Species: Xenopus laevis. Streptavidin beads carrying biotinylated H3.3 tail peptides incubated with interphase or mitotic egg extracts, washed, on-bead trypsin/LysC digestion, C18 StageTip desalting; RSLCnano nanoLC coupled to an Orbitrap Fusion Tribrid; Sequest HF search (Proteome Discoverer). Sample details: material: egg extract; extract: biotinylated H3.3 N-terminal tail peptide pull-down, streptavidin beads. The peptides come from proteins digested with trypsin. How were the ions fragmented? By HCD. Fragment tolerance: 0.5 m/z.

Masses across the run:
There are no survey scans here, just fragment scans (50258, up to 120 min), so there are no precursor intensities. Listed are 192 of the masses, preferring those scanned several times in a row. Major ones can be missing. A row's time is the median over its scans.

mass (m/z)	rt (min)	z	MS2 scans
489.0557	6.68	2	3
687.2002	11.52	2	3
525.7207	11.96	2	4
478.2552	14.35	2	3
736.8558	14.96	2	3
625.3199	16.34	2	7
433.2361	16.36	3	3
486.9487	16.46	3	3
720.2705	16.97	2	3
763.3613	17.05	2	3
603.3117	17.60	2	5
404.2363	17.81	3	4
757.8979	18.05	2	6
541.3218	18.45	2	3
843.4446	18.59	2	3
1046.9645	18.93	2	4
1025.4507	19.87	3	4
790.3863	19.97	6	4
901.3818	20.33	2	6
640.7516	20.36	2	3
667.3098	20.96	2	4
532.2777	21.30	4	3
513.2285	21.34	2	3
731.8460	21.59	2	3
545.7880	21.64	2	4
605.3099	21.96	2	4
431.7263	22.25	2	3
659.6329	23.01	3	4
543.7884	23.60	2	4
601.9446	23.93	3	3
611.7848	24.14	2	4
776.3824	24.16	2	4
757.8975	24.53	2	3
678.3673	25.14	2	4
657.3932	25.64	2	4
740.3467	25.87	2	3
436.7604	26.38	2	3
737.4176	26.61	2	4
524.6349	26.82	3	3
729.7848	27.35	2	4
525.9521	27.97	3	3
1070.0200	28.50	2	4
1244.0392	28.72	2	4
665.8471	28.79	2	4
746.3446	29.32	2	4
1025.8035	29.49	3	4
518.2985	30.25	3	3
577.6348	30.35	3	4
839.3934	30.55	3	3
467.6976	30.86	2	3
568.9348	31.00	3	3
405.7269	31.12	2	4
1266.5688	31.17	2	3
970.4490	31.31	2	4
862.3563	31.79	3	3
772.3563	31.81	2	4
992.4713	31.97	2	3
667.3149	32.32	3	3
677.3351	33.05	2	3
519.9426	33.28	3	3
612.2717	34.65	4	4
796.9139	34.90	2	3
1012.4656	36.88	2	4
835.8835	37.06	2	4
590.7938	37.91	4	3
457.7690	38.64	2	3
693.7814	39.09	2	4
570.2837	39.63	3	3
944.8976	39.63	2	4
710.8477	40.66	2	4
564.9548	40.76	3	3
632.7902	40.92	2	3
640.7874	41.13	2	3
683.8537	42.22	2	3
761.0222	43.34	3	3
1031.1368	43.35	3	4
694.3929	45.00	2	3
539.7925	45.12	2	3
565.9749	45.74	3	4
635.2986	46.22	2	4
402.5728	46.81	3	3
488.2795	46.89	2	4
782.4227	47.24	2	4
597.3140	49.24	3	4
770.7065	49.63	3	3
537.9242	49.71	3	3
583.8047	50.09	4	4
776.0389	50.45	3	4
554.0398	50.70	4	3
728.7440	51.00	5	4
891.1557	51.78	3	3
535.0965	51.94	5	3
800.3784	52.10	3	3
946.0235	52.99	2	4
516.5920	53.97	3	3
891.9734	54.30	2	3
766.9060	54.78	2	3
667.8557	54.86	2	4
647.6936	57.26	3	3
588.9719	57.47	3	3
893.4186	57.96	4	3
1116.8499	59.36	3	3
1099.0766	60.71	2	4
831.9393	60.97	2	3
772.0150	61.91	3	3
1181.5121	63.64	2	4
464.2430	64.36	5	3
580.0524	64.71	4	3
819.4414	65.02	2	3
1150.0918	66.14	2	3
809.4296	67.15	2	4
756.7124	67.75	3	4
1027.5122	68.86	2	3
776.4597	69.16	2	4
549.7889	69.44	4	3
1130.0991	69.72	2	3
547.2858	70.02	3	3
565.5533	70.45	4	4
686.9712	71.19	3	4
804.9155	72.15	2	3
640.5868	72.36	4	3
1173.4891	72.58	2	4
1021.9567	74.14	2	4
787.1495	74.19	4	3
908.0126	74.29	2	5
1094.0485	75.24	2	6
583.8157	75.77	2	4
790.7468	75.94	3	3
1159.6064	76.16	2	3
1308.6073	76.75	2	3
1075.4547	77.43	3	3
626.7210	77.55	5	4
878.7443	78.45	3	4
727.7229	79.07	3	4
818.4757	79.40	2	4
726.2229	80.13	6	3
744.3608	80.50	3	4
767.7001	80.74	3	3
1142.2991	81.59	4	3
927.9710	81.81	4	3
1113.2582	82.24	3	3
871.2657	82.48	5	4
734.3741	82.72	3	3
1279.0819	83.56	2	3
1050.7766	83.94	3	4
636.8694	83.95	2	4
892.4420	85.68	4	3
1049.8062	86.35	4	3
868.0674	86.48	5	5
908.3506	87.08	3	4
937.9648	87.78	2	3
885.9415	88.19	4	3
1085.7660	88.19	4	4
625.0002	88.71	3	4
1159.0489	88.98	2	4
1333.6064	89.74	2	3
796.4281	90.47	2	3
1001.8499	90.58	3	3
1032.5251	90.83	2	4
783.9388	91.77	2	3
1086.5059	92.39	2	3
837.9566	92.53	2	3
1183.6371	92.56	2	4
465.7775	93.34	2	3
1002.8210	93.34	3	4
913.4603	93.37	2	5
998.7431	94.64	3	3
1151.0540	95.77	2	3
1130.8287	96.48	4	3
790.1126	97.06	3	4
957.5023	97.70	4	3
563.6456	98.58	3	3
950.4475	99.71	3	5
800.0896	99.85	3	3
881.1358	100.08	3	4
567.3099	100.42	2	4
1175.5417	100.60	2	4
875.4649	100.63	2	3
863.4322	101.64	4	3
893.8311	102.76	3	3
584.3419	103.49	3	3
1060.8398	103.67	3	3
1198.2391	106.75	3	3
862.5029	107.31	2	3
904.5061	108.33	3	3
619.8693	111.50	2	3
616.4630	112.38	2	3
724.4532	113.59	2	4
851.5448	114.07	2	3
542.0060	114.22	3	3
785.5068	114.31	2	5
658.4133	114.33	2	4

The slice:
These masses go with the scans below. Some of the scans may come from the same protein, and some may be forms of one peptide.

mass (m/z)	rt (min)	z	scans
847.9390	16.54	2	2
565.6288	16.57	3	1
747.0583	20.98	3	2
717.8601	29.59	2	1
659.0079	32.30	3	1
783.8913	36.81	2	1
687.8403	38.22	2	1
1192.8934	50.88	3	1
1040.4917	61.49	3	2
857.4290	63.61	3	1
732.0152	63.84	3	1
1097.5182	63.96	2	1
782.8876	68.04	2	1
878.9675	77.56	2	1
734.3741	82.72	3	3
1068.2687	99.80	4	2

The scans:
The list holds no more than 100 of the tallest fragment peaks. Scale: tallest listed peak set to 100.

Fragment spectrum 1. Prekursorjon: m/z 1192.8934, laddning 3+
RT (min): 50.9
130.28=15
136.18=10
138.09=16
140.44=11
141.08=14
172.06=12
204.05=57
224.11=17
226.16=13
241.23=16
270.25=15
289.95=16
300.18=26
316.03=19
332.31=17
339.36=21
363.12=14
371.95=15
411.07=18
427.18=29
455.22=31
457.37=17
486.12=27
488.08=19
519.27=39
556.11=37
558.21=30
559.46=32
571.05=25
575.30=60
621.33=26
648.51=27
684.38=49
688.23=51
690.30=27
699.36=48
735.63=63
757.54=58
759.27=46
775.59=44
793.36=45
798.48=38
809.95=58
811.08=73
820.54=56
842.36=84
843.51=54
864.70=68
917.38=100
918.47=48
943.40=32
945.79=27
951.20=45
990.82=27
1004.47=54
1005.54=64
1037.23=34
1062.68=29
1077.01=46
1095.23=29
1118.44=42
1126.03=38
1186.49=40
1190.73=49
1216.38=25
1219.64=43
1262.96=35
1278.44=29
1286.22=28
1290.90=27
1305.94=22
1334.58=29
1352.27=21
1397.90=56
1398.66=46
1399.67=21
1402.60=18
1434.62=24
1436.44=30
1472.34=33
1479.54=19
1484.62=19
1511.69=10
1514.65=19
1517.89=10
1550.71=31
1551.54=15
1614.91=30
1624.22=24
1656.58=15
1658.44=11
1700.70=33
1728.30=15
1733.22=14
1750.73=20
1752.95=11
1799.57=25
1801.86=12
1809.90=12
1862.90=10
Ions assigned:
204.05: y(2)+
224.11: y(4)++
226.16: b(3)-H2O+
332.31: y(3)+
558.21: y(5)-NH3+
571.05: b(6)+
575.30: y(5)+
684.38: b(7)+
688.23: y(6)+
699.36: b(14)++
759.27: y(7)+
775.59: y(16)++
793.36: b(16)++
842.36: b(9)+
843.51: b(9)+ iso1
864.70: b(18)++
917.38: y(9)+
918.47: y(9)+ iso1
1004.47: y(10)+
1062.68: b(22)-H2O++
1186.49: prec-H2O+++
1434.62: y(15)+
1484.62: b(15)+
1656.58: b(17)+
Candidates, best first:
1. EGGGRNLGTPSELESTAAVAEDGSTNASGTAIQDQGK isolated at M+1: 0.60
2. EGGGRNLGTPSELESTAAVAEDGSTN(deam)ASGTAIQDQGK: 0.25
Source protein: protein PRRC2C isoform X1 (prrc2c.L, A0A8J0UXG1), if the peptide is right

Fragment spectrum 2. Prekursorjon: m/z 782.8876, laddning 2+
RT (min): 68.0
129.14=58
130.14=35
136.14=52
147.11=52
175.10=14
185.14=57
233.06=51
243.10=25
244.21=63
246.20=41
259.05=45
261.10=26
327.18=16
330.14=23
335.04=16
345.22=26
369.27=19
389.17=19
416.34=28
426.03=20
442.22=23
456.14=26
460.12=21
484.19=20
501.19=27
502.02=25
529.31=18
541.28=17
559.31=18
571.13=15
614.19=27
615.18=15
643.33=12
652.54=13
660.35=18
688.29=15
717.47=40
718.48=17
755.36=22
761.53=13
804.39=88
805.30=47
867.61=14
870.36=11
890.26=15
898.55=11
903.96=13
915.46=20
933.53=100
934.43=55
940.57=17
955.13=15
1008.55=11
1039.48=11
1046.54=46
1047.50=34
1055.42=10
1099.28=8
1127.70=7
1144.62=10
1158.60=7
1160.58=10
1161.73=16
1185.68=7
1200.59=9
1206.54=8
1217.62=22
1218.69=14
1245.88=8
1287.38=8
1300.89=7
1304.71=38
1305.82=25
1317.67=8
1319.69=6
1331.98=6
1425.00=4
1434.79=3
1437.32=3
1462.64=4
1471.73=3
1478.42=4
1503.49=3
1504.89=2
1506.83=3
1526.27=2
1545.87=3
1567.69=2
Ions assigned:
129.14: y(1)-H2O+
147.11: y(1)+
233.06: a(2)+
243.10: b(2)-H2O+
246.20: y(2)+
261.10: b(2)+
327.18: y(3)-H2O+
330.14: b(3)-H2O+
345.22: y(3)+
416.34: y(4)+
501.19: b(5)-H2O+
529.31: y(5)+
614.19: b(6)-H2O+
643.33: y(6)-NH3+
660.35: y(6)+
717.47: y(7)+
804.39: y(8)+
805.30: y(8)+ iso1
933.53: y(9)+
934.43: y(9)+ iso1
1046.54: y(10)+
1047.50: y(10)+ iso1
1160.58: y(11)+
1217.62: y(12)+
1218.69: y(12)+ iso1
1304.71: y(13)+
1305.82: y(13)+ iso1
1319.69: b(13)+
Candidates, best first:
1. EMSGNLESGMLAVVK: 0.99
Source protein: Annexin (anxa11.S, Q641H0)

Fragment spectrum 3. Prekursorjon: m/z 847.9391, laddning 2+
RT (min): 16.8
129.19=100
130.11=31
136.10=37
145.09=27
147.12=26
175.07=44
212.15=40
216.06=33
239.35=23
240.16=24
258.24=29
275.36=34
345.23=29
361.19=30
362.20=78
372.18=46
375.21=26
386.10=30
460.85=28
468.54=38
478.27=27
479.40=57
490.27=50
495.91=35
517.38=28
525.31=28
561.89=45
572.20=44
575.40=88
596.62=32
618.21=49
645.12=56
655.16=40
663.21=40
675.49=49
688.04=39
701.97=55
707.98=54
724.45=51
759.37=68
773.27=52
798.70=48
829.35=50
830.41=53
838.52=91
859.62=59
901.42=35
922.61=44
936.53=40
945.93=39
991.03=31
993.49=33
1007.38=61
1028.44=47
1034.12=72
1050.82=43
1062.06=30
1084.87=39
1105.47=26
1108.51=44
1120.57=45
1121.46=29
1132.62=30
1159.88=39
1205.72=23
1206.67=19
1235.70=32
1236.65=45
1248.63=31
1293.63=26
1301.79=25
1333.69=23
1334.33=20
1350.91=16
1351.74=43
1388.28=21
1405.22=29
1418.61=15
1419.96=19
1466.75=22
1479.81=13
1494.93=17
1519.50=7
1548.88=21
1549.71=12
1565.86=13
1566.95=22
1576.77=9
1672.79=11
Ions assigned:
136.10: imm(Y)
147.12: y(1)+
212.15: b(2)-H2O+
275.36: y(2)+
345.23: b(3)+
362.20: y(3)+
575.40: y(5)+
759.37: y(7)+
773.27: b(8)+
922.61: y(8)+
936.53: b(9)+
993.49: y(9)+
1007.38: b(10)+
1120.57: b(11)+
1121.46: b(11)+ iso1
1293.63: y(12)+
1333.69: b(13)+
1548.88: b(15)+
1549.71: b(15)+ iso1
1566.95: y(15)+
Candidates, best first:
1. KTDGSVNAYAINVSQK: 0.99
Source protein: U4/U6.U5 small nuclear ribonucleoprotein 27 kDa protein (snrnp27, Q6GLZ8)

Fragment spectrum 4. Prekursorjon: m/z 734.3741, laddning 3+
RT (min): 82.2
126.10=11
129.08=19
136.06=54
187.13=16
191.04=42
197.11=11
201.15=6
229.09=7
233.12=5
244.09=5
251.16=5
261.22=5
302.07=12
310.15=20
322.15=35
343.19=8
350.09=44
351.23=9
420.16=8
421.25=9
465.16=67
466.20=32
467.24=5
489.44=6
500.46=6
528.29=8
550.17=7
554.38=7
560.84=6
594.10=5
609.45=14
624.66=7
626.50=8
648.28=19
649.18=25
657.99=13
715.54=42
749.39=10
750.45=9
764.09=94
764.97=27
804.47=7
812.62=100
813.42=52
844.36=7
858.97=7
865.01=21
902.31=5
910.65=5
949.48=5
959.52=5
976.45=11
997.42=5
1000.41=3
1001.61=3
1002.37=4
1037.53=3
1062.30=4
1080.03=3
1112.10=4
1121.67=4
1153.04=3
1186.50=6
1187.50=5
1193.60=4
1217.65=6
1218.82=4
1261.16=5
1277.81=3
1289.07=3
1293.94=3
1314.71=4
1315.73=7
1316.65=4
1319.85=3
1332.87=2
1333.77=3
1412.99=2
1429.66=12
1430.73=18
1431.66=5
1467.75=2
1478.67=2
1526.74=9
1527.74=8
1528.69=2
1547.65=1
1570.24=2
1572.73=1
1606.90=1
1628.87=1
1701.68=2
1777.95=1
Ions assigned:
129.08: y(1)-H2O+
136.06: imm(Y)
310.15: y(2)+
322.15: a(2)+
350.09: b(2)+
351.23: b(2)+ iso1
420.16: y(3)-H2O+
421.25: y(3)-NH3+
465.16: b(3)+
500.46: y(8)++
528.29: b(9)-H2O++
648.28: y(5)+
657.99: y(11)-H2O++
715.54: y(12)++
749.39: y(6)+
764.09: y(13)++
812.62: y(14)++
844.36: y(7)-H2O+
1314.71: y(11)-H2O+
1429.66: y(12)+
1526.74: y(13)+
1527.74: y(13)+ iso1
Candidates, best first:
1. YWDIPPPGFEHITPLQYK: 0.99
Source protein: Splicing factor U2AF subunit (u2af2.S, A0A1L8FGS2)

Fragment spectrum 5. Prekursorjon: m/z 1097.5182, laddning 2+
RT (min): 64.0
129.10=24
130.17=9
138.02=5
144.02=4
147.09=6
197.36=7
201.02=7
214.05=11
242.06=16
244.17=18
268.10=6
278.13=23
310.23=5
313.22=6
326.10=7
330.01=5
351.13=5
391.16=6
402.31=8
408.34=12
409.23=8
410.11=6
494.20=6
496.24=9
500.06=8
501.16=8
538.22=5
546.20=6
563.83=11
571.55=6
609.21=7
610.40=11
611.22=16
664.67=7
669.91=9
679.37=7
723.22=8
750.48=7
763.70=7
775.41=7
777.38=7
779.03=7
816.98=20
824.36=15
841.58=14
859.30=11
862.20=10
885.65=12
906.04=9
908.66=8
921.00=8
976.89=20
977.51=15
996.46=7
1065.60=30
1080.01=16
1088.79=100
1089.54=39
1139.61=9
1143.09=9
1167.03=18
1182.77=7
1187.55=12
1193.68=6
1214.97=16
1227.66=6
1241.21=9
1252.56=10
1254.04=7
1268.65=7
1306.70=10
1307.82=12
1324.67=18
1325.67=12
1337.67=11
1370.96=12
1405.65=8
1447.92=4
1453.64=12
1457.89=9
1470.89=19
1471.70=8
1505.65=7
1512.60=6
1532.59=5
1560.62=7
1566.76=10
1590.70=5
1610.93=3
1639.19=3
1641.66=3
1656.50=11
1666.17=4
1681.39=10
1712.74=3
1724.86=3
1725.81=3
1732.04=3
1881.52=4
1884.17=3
Ions assigned:
129.10: y(1)-H2O+
147.09: y(1)+
214.05: a(2)+
242.06: b(2)+
278.13: y(2)+
313.22: b(3)+
391.16: y(3)-H2O+
496.24: b(5)-NH3+
538.22: y(4)+
610.40: b(6)-H2O+
611.22: b(6)-NH3+
723.22: b(7)-H2O+
841.58: y(14)++
906.04: y(15)++
976.89: y(17)++
1088.79: prec-H2O++
1139.61: y(9)+ or b(11)-NH3+
1268.65: b(12)-NH3+
1324.67: y(11)+
1325.67: y(11)+ iso1
1453.64: y(12)+
1566.76: y(13)+
Candidates, best first:
1. QLAAEDLEGKTEEEIEMMK: 0.99
Source protein: U4/U6.U5 small nuclear ribonucleoprotein 27 kDa protein (snrnp27, Q6GLZ8)

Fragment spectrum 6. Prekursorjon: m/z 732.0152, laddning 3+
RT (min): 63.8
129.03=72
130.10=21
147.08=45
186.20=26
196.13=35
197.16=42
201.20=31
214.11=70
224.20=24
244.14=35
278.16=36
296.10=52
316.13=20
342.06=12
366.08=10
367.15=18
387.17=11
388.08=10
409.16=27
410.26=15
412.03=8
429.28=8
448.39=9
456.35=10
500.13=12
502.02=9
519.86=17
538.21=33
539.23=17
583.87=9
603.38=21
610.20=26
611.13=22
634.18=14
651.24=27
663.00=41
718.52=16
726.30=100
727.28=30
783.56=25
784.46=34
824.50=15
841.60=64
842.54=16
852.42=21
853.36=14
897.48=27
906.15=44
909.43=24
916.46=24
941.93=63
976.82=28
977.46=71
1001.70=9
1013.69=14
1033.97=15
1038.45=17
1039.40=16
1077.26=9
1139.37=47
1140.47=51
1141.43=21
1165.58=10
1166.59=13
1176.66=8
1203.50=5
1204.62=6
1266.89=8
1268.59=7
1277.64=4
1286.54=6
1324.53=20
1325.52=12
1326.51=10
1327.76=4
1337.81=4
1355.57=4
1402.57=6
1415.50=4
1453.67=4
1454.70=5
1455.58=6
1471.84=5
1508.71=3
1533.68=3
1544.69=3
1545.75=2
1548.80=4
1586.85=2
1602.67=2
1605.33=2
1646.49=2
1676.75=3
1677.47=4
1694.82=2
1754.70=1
Same neutral mass as scan 5, at another charge and at about the same time. Shared peaks include scan 5's y(1)+, y(2)+, y(4)+, y(11)+, y(12)+, y(14)++, y(15)++ and y(17)++.
Ions assigned:
129.03: y(1)-H2O+
147.08: y(1)+
214.11: a(2)+
224.20: b(2)-H2O+
278.16: y(2)+
296.10: b(3)-NH3+
367.15: b(4)-NH3+
409.16: y(3)+
519.86: y(8)++ or b(10)-NH3++
538.21: y(4)+
610.20: b(6)-H2O+
651.24: y(5)+
663.00: y(11)++
718.52: y(12)-H2O++
726.30: prec-H2O+++
841.60: y(14)++
852.42: b(8)-H2O+
906.15: y(15)++
909.43: y(7)+ or b(9)-H2O+
976.82: y(17)++
1033.97: y(18)++
1038.45: y(8)+
1139.37: y(9)+
1268.59: b(12)-NH3+
1324.53: y(11)+
1325.52: y(11)+ iso1
1453.67: y(12)+
Candidates, best first:
1. QLAAEDLEGKTEEEIEMMK: 0.99
Source protein: U4/U6.U5 small nuclear ribonucleoprotein 27 kDa protein (snrnp27, Q6GLZ8)

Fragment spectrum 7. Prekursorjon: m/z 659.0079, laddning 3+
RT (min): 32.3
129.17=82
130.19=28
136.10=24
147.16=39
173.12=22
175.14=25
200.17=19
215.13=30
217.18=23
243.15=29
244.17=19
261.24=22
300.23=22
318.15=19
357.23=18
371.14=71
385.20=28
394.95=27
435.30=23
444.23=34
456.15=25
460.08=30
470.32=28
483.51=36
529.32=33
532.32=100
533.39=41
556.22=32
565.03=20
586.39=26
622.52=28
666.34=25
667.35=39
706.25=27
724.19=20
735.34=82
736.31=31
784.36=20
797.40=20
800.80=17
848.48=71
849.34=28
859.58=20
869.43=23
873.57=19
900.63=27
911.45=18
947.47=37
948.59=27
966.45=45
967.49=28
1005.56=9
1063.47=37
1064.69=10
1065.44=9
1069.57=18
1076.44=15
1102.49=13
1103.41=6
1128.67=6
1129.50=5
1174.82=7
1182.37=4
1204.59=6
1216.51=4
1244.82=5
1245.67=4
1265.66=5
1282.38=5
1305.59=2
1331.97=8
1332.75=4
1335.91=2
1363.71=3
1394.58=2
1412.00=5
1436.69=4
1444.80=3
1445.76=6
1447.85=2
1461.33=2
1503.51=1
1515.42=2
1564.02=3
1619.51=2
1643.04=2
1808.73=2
Ions assigned:
136.10: imm(Y)
175.14: y(1)+
215.13: b(2)+
318.15: y(5)++
435.30: y(3)+ or y(7)++
456.15: b(9)++
532.32: y(9)++
706.25: y(6)+
724.19: y(13)++
869.43: y(7)+
900.63: b(17)++
911.45: b(9)+
966.45: y(8)+
967.49: y(8)+ iso1
1063.47: y(9)+
1447.85: y(13)+
Candidates, best first:
1. VDSKPQGAQPPYATVPYR isolated at M+1: 0.99
Source protein: protein PRRC2C isoform X1 (prrc2c.L, A0A8J0UXG1)

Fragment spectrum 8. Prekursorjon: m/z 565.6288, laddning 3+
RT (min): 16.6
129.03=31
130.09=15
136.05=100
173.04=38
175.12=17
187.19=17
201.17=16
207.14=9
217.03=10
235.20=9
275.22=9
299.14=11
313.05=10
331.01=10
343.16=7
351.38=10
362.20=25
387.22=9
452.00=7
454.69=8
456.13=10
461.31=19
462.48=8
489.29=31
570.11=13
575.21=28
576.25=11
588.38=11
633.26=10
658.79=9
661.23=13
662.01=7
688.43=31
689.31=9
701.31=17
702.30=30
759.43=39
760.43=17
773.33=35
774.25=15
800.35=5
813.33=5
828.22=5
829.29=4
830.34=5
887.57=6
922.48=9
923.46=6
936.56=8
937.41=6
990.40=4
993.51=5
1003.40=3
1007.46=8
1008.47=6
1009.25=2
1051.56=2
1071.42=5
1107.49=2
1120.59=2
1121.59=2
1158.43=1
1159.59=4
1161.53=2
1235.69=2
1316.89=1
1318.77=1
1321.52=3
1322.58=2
Same neutral mass as scan 3, in a different charge state and at about the same time. Shared peaks include that scan's b(10)+, b(11)+, y(2)+, y(3)+, y(5)+, y(7)+, y(8)+ and y(9)+.
Ions assigned:
129.03: y(1)-H2O+
136.05: imm(Y)
173.04: b(3)++
275.22: y(2)+
362.20: y(3)+
387.22: b(8)++
461.31: y(4)+
489.29: b(5)+
575.21: y(5)+
576.25: y(5)+ iso1
588.38: b(6)+
658.79: b(13)-NH3++ or b(13)-H2O++
688.43: y(6)+
689.31: y(6)+ iso1
702.30: b(7)+
759.43: y(7)+
760.43: y(7)+ iso1
773.33: b(8)+
774.25: b(8)+ iso1
922.48: y(8)+
923.46: y(8)+ iso1
936.56: b(9)+
990.40: b(10)-NH3+
993.51: y(9)+
1007.46: b(10)+
1008.47: b(10)+ iso1
1107.49: y(10)+
1120.59: b(11)+
Candidates, best first:
1. KTDGSVNAYAINVSQK: 0.99
Source protein: U4/U6.U5 small nuclear ribonucleoprotein 27 kDa protein (snrnp27, Q6GLZ8)

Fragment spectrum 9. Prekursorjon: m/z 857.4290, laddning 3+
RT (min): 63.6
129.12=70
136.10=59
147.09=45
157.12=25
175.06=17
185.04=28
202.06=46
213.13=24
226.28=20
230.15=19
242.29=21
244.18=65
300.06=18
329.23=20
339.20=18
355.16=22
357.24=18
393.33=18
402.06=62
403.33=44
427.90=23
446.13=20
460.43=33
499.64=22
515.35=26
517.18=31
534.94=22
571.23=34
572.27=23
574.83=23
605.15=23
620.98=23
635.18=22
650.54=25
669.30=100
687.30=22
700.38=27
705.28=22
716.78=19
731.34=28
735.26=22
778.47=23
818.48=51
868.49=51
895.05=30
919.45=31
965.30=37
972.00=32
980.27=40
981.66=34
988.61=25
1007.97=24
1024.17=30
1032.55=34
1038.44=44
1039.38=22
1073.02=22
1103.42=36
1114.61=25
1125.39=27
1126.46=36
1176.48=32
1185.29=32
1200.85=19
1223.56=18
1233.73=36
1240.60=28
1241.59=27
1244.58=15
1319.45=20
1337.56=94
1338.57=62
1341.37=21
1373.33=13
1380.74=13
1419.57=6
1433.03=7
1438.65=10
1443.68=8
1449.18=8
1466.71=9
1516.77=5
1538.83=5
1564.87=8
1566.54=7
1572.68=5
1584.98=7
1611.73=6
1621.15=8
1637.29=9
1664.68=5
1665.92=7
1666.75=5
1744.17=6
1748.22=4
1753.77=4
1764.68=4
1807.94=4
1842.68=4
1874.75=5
Ions assigned:
129.12: y(1)-H2O+
136.10: imm(Y)
147.09: y(1)+
185.04: b(2)-NH3+
202.06: b(2)+
339.20: b(4)-NH3+
355.16: y(3)-H2O+
620.98: y(11)++
669.30: b(7)+ or y(12)++
731.34: y(6)+
818.48: y(7)+
981.66: y(8)+
1007.97: y(18)++
1038.44: y(9)+
1039.38: y(9)+ iso1
1125.39: y(10)+
1185.29: y(22)++
1223.56: y(11)-NH3+
1233.73: b(12)+
1240.60: y(11)+
1241.59: y(11)+ iso1
1337.56: y(12)+
1338.57: y(12)+ iso1
1564.87: y(14)+
1572.68: b(16)-NH3+
1665.92: y(15)+
1666.75: y(15)+ iso1
Candidates, best first:
1. SNPGTVIHVTNLPDSGYSDQDILK: 0.99
Source protein: Zinc finger protein 638 isoform X1 (znf638.S, A0A8J1M0N6)

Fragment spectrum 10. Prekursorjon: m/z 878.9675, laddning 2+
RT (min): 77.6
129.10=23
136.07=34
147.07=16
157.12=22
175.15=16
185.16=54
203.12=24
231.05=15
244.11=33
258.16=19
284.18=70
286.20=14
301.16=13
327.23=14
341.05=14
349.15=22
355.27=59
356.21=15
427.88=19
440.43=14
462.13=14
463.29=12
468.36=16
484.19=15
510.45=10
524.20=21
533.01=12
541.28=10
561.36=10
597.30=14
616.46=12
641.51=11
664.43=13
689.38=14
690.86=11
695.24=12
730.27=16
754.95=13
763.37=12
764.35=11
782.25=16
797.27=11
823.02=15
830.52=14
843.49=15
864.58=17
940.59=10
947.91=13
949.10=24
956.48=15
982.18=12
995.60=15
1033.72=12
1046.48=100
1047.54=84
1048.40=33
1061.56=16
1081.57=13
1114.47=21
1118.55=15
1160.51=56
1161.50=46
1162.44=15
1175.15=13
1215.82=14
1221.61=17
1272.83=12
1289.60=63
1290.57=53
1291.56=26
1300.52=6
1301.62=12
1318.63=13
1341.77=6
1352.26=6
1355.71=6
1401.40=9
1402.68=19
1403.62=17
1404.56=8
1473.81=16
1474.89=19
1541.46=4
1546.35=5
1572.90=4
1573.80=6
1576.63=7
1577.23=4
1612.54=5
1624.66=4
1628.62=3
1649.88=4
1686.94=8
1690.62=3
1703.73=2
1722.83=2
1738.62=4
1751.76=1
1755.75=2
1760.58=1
Ions assigned:
157.12: a(2)+ or y(1)-H2O+
175.15: y(1)+
185.16: b(2)+
244.11: y(2)-H2O+
284.18: b(3)+
327.23: a(4)+
349.15: y(3)+
355.27: b(4)+
356.21: b(4)+ iso1
462.13: y(4)+
468.36: b(5)+
561.36: y(5)+
597.30: b(6)+
664.43: y(6)+
763.37: y(7)+
843.49: y(16)++
1046.48: y(10)+
1047.54: y(10)+ iso1
1160.51: y(11)+
1161.50: y(11)+ iso1
1289.60: y(12)+
1290.57: y(12)+ iso1
1402.68: y(13)+
1403.62: y(13)+ iso1
1473.81: y(14)+
1572.90: y(15)+
Candidates, best first:
1. AIVAIENPADVCVISSR: 0.99
Source protein: Small ribosomal subunit protein uS2 (rpsa, Q3ZM03)

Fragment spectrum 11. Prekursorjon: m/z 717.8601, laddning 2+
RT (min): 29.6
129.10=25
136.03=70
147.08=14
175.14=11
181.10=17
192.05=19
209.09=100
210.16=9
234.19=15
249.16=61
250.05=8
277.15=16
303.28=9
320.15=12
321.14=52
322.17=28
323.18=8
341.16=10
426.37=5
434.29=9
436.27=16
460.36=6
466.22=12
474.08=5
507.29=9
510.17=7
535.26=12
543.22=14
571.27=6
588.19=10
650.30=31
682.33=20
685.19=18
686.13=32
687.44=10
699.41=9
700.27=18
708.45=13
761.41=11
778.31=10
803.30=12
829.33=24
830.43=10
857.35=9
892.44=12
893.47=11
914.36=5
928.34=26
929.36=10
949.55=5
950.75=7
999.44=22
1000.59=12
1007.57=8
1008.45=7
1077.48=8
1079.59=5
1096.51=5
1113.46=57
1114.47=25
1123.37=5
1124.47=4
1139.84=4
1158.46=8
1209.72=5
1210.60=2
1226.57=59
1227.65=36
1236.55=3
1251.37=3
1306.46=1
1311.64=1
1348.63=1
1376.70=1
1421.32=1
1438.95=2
Ions assigned:
136.03: imm(Y)
175.14: y(1)+
181.10: a(2)+
192.05: b(2)-NH3+
209.09: b(2)+
322.17: b(3)+
436.27: b(4)+
466.22: y(3)+
507.29: b(5)+
588.19: b(6)-H2O+
682.33: y(5)+ or y(11)++
829.33: y(6)+
830.43: y(6)+ iso1
928.34: y(7)+
929.36: y(7)+ iso1
999.44: y(8)+
1000.59: y(8)+ iso1
1096.51: y(9)-NH3+
1113.46: y(9)+
1226.57: y(10)+
1227.65: y(10)+ iso1
Candidates, best first:
1. AHLNAVFSEYQR: 0.99
Source protein: Annexin (anxa11.S, Q641H0)

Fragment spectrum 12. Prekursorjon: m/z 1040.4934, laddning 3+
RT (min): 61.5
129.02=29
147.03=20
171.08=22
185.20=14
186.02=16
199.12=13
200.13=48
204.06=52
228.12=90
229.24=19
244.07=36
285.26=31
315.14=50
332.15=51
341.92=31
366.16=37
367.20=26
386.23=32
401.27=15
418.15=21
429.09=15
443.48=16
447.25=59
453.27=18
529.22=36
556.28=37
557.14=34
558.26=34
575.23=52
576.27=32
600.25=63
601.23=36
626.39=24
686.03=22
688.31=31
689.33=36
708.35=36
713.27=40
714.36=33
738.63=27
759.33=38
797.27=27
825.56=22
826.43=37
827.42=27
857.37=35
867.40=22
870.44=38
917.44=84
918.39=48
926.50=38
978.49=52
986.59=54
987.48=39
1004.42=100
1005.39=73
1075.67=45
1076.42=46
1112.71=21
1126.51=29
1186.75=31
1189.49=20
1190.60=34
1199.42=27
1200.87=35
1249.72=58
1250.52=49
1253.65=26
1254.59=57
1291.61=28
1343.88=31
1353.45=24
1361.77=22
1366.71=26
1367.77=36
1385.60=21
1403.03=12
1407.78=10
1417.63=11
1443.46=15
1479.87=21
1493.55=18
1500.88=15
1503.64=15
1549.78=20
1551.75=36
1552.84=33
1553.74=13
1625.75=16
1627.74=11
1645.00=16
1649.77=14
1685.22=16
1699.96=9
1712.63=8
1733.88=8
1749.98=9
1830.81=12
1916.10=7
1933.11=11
Ions assigned:
129.02: y(1)-H2O+
147.03: y(1)+
186.02: y(2)-H2O+
200.13: a(2)+
204.06: y(2)+
228.12: b(2)+
285.26: b(3)+
332.15: y(3)+
386.23: b(4)+
429.09: y(4)-H2O+
447.25: y(4)+
575.23: y(5)+
686.03: b(14)++
688.31: y(6)+
689.33: y(14)++
759.33: y(7)+
917.44: y(9)+
918.39: y(9)+ iso1
1004.42: y(10)+
1005.39: y(10)+ iso1
1075.67: y(11)+
1189.49: y(12)+
1253.65: b(13)-H2O+
1254.59: b(13)-NH3+
1367.77: y(28)++
1385.60: b(29)-H2O++
1417.63: y(15)-NH3+
1503.64: y(31)++
1549.78: y(16)+
1830.81: y(19)-H2O+
Candidates, best first:
1. NLGTPSELESTAAVAEDGSTNASGTAIQDQGK: 0.99
Source protein: protein PRRC2C isoform X1 (prrc2c.L, A0A8J0UXG1)

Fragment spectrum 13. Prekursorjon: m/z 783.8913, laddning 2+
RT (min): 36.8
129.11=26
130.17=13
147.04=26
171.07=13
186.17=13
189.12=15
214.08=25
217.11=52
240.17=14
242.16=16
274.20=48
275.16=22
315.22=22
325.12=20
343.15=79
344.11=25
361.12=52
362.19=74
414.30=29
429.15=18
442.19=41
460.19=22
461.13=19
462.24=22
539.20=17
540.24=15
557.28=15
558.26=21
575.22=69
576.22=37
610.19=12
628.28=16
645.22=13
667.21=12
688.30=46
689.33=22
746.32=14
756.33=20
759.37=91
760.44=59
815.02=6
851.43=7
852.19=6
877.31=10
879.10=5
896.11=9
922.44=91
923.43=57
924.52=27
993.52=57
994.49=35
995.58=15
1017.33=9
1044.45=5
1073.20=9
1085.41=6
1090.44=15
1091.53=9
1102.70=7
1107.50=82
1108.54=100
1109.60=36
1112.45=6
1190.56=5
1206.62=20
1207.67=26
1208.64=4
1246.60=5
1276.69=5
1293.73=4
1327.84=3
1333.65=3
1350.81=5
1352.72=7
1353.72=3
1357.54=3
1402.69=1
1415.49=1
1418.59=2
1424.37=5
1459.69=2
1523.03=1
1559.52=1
Against scan 3, the neutral mass is about 128.10 Da lighter. Shared peaks include scan 3's y(1)+, y(2)+, y(3)+, y(5)+, y(7)+, y(8)+, y(9)+ and y(12)+. Moved by the same mass: scan 3's b(3)+ to 217.11 (b(2)+ here), b(8)+ to 645.22 (b(7)+ here).
Ions assigned:
147.04: y(1)+
189.12: a(2)+
217.11: b(2)+
274.20: b(3)+
275.16: y(2)+
343.15: b(4)-H2O+
361.12: b(4)+
362.19: y(3)+
442.19: b(5)-H2O+
460.19: b(5)+
462.24: y(8)++
557.28: y(5)-H2O+ or b(6)-NH3+
558.26: y(5)-NH3+
575.22: y(5)+
628.28: b(7)-NH3+
645.22: b(7)+
688.30: y(6)+
689.33: y(6)+ iso1
759.37: y(7)+
851.43: a(9)+
922.44: y(8)+
923.43: y(8)+ iso1
993.52: y(9)+
994.49: y(9)+ iso1
1090.44: y(10)-NH3+
1091.53: y(10)-NH3+ iso1
1107.50: y(10)+
1206.62: y(11)+
1276.69: y(12)-NH3+
1293.73: y(12)+
1333.65: y(13)-NH3+
1350.81: y(13)+
1402.69: b(14)-H2O+
Candidates, best first:
1. TDGSVNAYAINVSQK: 0.99
Source protein: U4/U6.U5 small nuclear ribonucleoprotein 27 kDa protein (snrnp27, Q6GLZ8)

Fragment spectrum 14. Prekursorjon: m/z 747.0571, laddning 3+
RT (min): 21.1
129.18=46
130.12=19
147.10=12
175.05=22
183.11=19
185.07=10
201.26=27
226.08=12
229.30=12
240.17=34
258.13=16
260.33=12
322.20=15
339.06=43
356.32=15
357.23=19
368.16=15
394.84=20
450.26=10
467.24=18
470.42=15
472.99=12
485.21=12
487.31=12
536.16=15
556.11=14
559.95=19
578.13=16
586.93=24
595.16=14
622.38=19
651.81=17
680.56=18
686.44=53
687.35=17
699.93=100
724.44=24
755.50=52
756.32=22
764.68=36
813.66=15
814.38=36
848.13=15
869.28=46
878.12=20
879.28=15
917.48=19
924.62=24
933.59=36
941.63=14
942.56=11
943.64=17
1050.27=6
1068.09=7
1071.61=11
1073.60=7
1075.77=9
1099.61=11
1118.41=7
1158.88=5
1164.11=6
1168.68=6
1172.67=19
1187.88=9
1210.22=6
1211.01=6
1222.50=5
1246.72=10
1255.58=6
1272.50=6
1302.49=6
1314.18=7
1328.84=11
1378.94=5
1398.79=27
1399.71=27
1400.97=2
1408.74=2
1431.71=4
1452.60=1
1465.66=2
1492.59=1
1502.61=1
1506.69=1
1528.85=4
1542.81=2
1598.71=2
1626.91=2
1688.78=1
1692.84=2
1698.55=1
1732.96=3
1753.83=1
Ions assigned:
175.05: y(1)+
357.23: b(3)+
467.24: b(4)-H2O+ or y(12)+++
485.21: b(4)+
536.16: y(9)++
586.93: y(10)++
651.81: y(11)++
686.44: y(6)+
687.35: y(6)+ iso1
699.93: y(12)++
755.50: y(13)-H2O++
764.68: y(13)++
814.38: y(7)+ or y(14)++
878.12: y(15)++
943.64: y(8)+
1071.61: y(9)+
1168.68: b(10)+
1172.67: y(10)+
1398.79: y(12)+
1399.71: y(12)+ iso1
1626.91: y(14)+
Candidates, best first:
1. EVQQQVEPETQEKPLTTVR: 0.99
Source protein: protein PRRC2C isoform X1 (prrc2c.L, A0A8J0UXG1)

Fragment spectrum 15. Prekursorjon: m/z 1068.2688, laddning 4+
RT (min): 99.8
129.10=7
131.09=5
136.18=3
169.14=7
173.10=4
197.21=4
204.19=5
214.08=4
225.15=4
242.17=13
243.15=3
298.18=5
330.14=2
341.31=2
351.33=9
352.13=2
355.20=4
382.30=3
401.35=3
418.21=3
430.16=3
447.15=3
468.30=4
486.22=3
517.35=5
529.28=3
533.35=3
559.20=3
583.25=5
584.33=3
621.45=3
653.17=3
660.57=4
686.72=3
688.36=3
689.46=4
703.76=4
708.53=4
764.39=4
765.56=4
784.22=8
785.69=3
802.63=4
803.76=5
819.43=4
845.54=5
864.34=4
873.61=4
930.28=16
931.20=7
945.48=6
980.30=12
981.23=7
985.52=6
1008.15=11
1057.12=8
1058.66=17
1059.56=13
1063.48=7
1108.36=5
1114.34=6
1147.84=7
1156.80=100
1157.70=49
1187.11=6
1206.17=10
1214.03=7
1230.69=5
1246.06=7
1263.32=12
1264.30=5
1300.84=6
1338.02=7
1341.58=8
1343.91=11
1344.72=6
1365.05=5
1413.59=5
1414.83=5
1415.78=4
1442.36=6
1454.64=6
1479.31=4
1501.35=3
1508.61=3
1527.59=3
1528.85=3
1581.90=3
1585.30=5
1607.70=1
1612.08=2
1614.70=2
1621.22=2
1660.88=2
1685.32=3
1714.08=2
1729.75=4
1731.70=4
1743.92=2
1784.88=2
Ions assigned:
129.10: y(1)-H2O+
204.19: y(2)+
214.08: a(2)+
225.15: b(2)-NH3+
242.17: b(2)+
351.33: y(3)+
352.13: y(3)+ iso1
486.22: b(4)+
688.36: b(6)+
784.22: b(7)-NH3+
930.28: b(8)+
931.20: b(8)+ iso1
980.30: b(18)++
1008.15: y(18)++
1058.66: y(19)++
1156.80: y(21)++
1206.17: y(22)++
1263.32: y(23)++
1343.91: y(37)+++
1413.59: y(12)+
1527.59: y(13)+
1729.75: y(15)+
Candidates, best first:
1. LQEDSDLELAKEAFGVNVPVTGIDAMNPSTREDFTEFGK: 0.99
Source protein: Eukaryotic translation initiation factor 3 subunit J (eif3j, Q6INR1)

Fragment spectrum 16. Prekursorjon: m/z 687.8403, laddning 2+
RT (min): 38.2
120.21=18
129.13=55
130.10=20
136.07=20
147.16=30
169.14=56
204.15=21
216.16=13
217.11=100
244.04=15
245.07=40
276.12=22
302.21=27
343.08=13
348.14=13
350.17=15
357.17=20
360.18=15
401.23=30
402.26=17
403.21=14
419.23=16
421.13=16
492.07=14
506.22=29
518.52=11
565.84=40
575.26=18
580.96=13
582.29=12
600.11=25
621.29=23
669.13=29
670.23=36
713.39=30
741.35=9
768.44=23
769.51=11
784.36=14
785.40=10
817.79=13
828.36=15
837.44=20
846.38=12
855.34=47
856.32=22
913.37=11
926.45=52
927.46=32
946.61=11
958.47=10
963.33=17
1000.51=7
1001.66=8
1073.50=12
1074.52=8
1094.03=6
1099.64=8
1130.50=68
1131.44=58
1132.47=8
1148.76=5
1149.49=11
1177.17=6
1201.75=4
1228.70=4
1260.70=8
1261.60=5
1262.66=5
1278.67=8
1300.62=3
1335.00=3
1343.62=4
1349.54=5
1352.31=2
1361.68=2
Ions assigned:
120.21: imm(F)
129.13: y(1)-H2O+
147.16: y(1)+
204.15: y(2)+
217.11: a(2)+
245.07: b(2)+
302.21: b(3)+
401.23: y(4)-H2O+
419.23: y(4)+
421.13: a(4)+
506.22: y(5)+
565.84: y(11)++
621.29: y(6)+
768.44: y(7)+
769.51: y(7)+ iso1
837.44: y(8)-H2O+
855.34: y(8)+
856.32: y(8)+ iso1
926.45: y(9)+
927.46: y(9)+ iso1
1073.50: y(10)+
1074.52: y(10)+ iso1
1130.50: y(11)+
1131.44: y(11)+ iso1
1228.70: b(12)+
Candidates, best first:
1. LMGFASFDSSKGK: 0.99
Source protein: U4/U6.U5 small nuclear ribonucleoprotein 27 kDa protein (snrnp27, Q6GLZ8)

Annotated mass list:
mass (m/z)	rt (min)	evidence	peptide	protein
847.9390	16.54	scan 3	KTDGSVNAYAINVSQK	snrnp27
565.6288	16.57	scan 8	KTDGSVNAYAINVSQK	snrnp27
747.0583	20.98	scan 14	EVQQQVEPETQEKPLTTVR	prrc2c.L
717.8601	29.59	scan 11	AHLNAVFSEYQR	anxa11.S
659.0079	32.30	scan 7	VDSKPQGAQPPYATVPYR isolated at M+1	prrc2c.L
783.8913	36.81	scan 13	TDGSVNAYAINVSQK	snrnp27
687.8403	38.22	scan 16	LMGFASFDSSKGK	snrnp27
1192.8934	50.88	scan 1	EGGGRNLGTPSELESTAAVAEDGSTNASGTAIQDQGK isolated at M+1 (uncertain)	prrc2c.L, if the peptide is right
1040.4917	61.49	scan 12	NLGTPSELESTAAVAEDGSTNASGTAIQDQGK	prrc2c.L
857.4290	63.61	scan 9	SNPGTVIHVTNLPDSGYSDQDILK	znf638.S
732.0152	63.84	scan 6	QLAAEDLEGKTEEEIEMMK	snrnp27
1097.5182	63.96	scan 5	QLAAEDLEGKTEEEIEMMK	snrnp27
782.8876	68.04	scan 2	EMSGNLESGMLAVVK	anxa11.S
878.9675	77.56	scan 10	AIVAIENPADVCVISSR	rpsa
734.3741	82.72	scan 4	YWDIPPPGFEHITPLQYK	u2af2.S
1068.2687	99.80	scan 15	LQEDSDLELAKEAFGVNVPVTGIDAMNPSTREDFTEFGK	eif3j

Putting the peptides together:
- Scans 2 and 11: 2 peptides of Annexin (anxa11.S, Q641H0). These scans cover residues 386-397 and 410-424 of its 502 residues.
- Scans 3, 5, 6, 8, 13 and 16: 4 peptides of U4/U6.U5 small nuclear ribonucleoprotein 27 kDa protein (snrnp27, Q6GLZ8). These scans cover residues 90-137 of its 158 residues.
- Scans 7, 12 and 14: 3 peptides of protein PRRC2C isoform X1 (prrc2c.L, A0A8J0UXG1). These scans cover residues 194-225, 1166-1183 and 1986-2004 of its 2773 residues. Scan 1 may belong here too.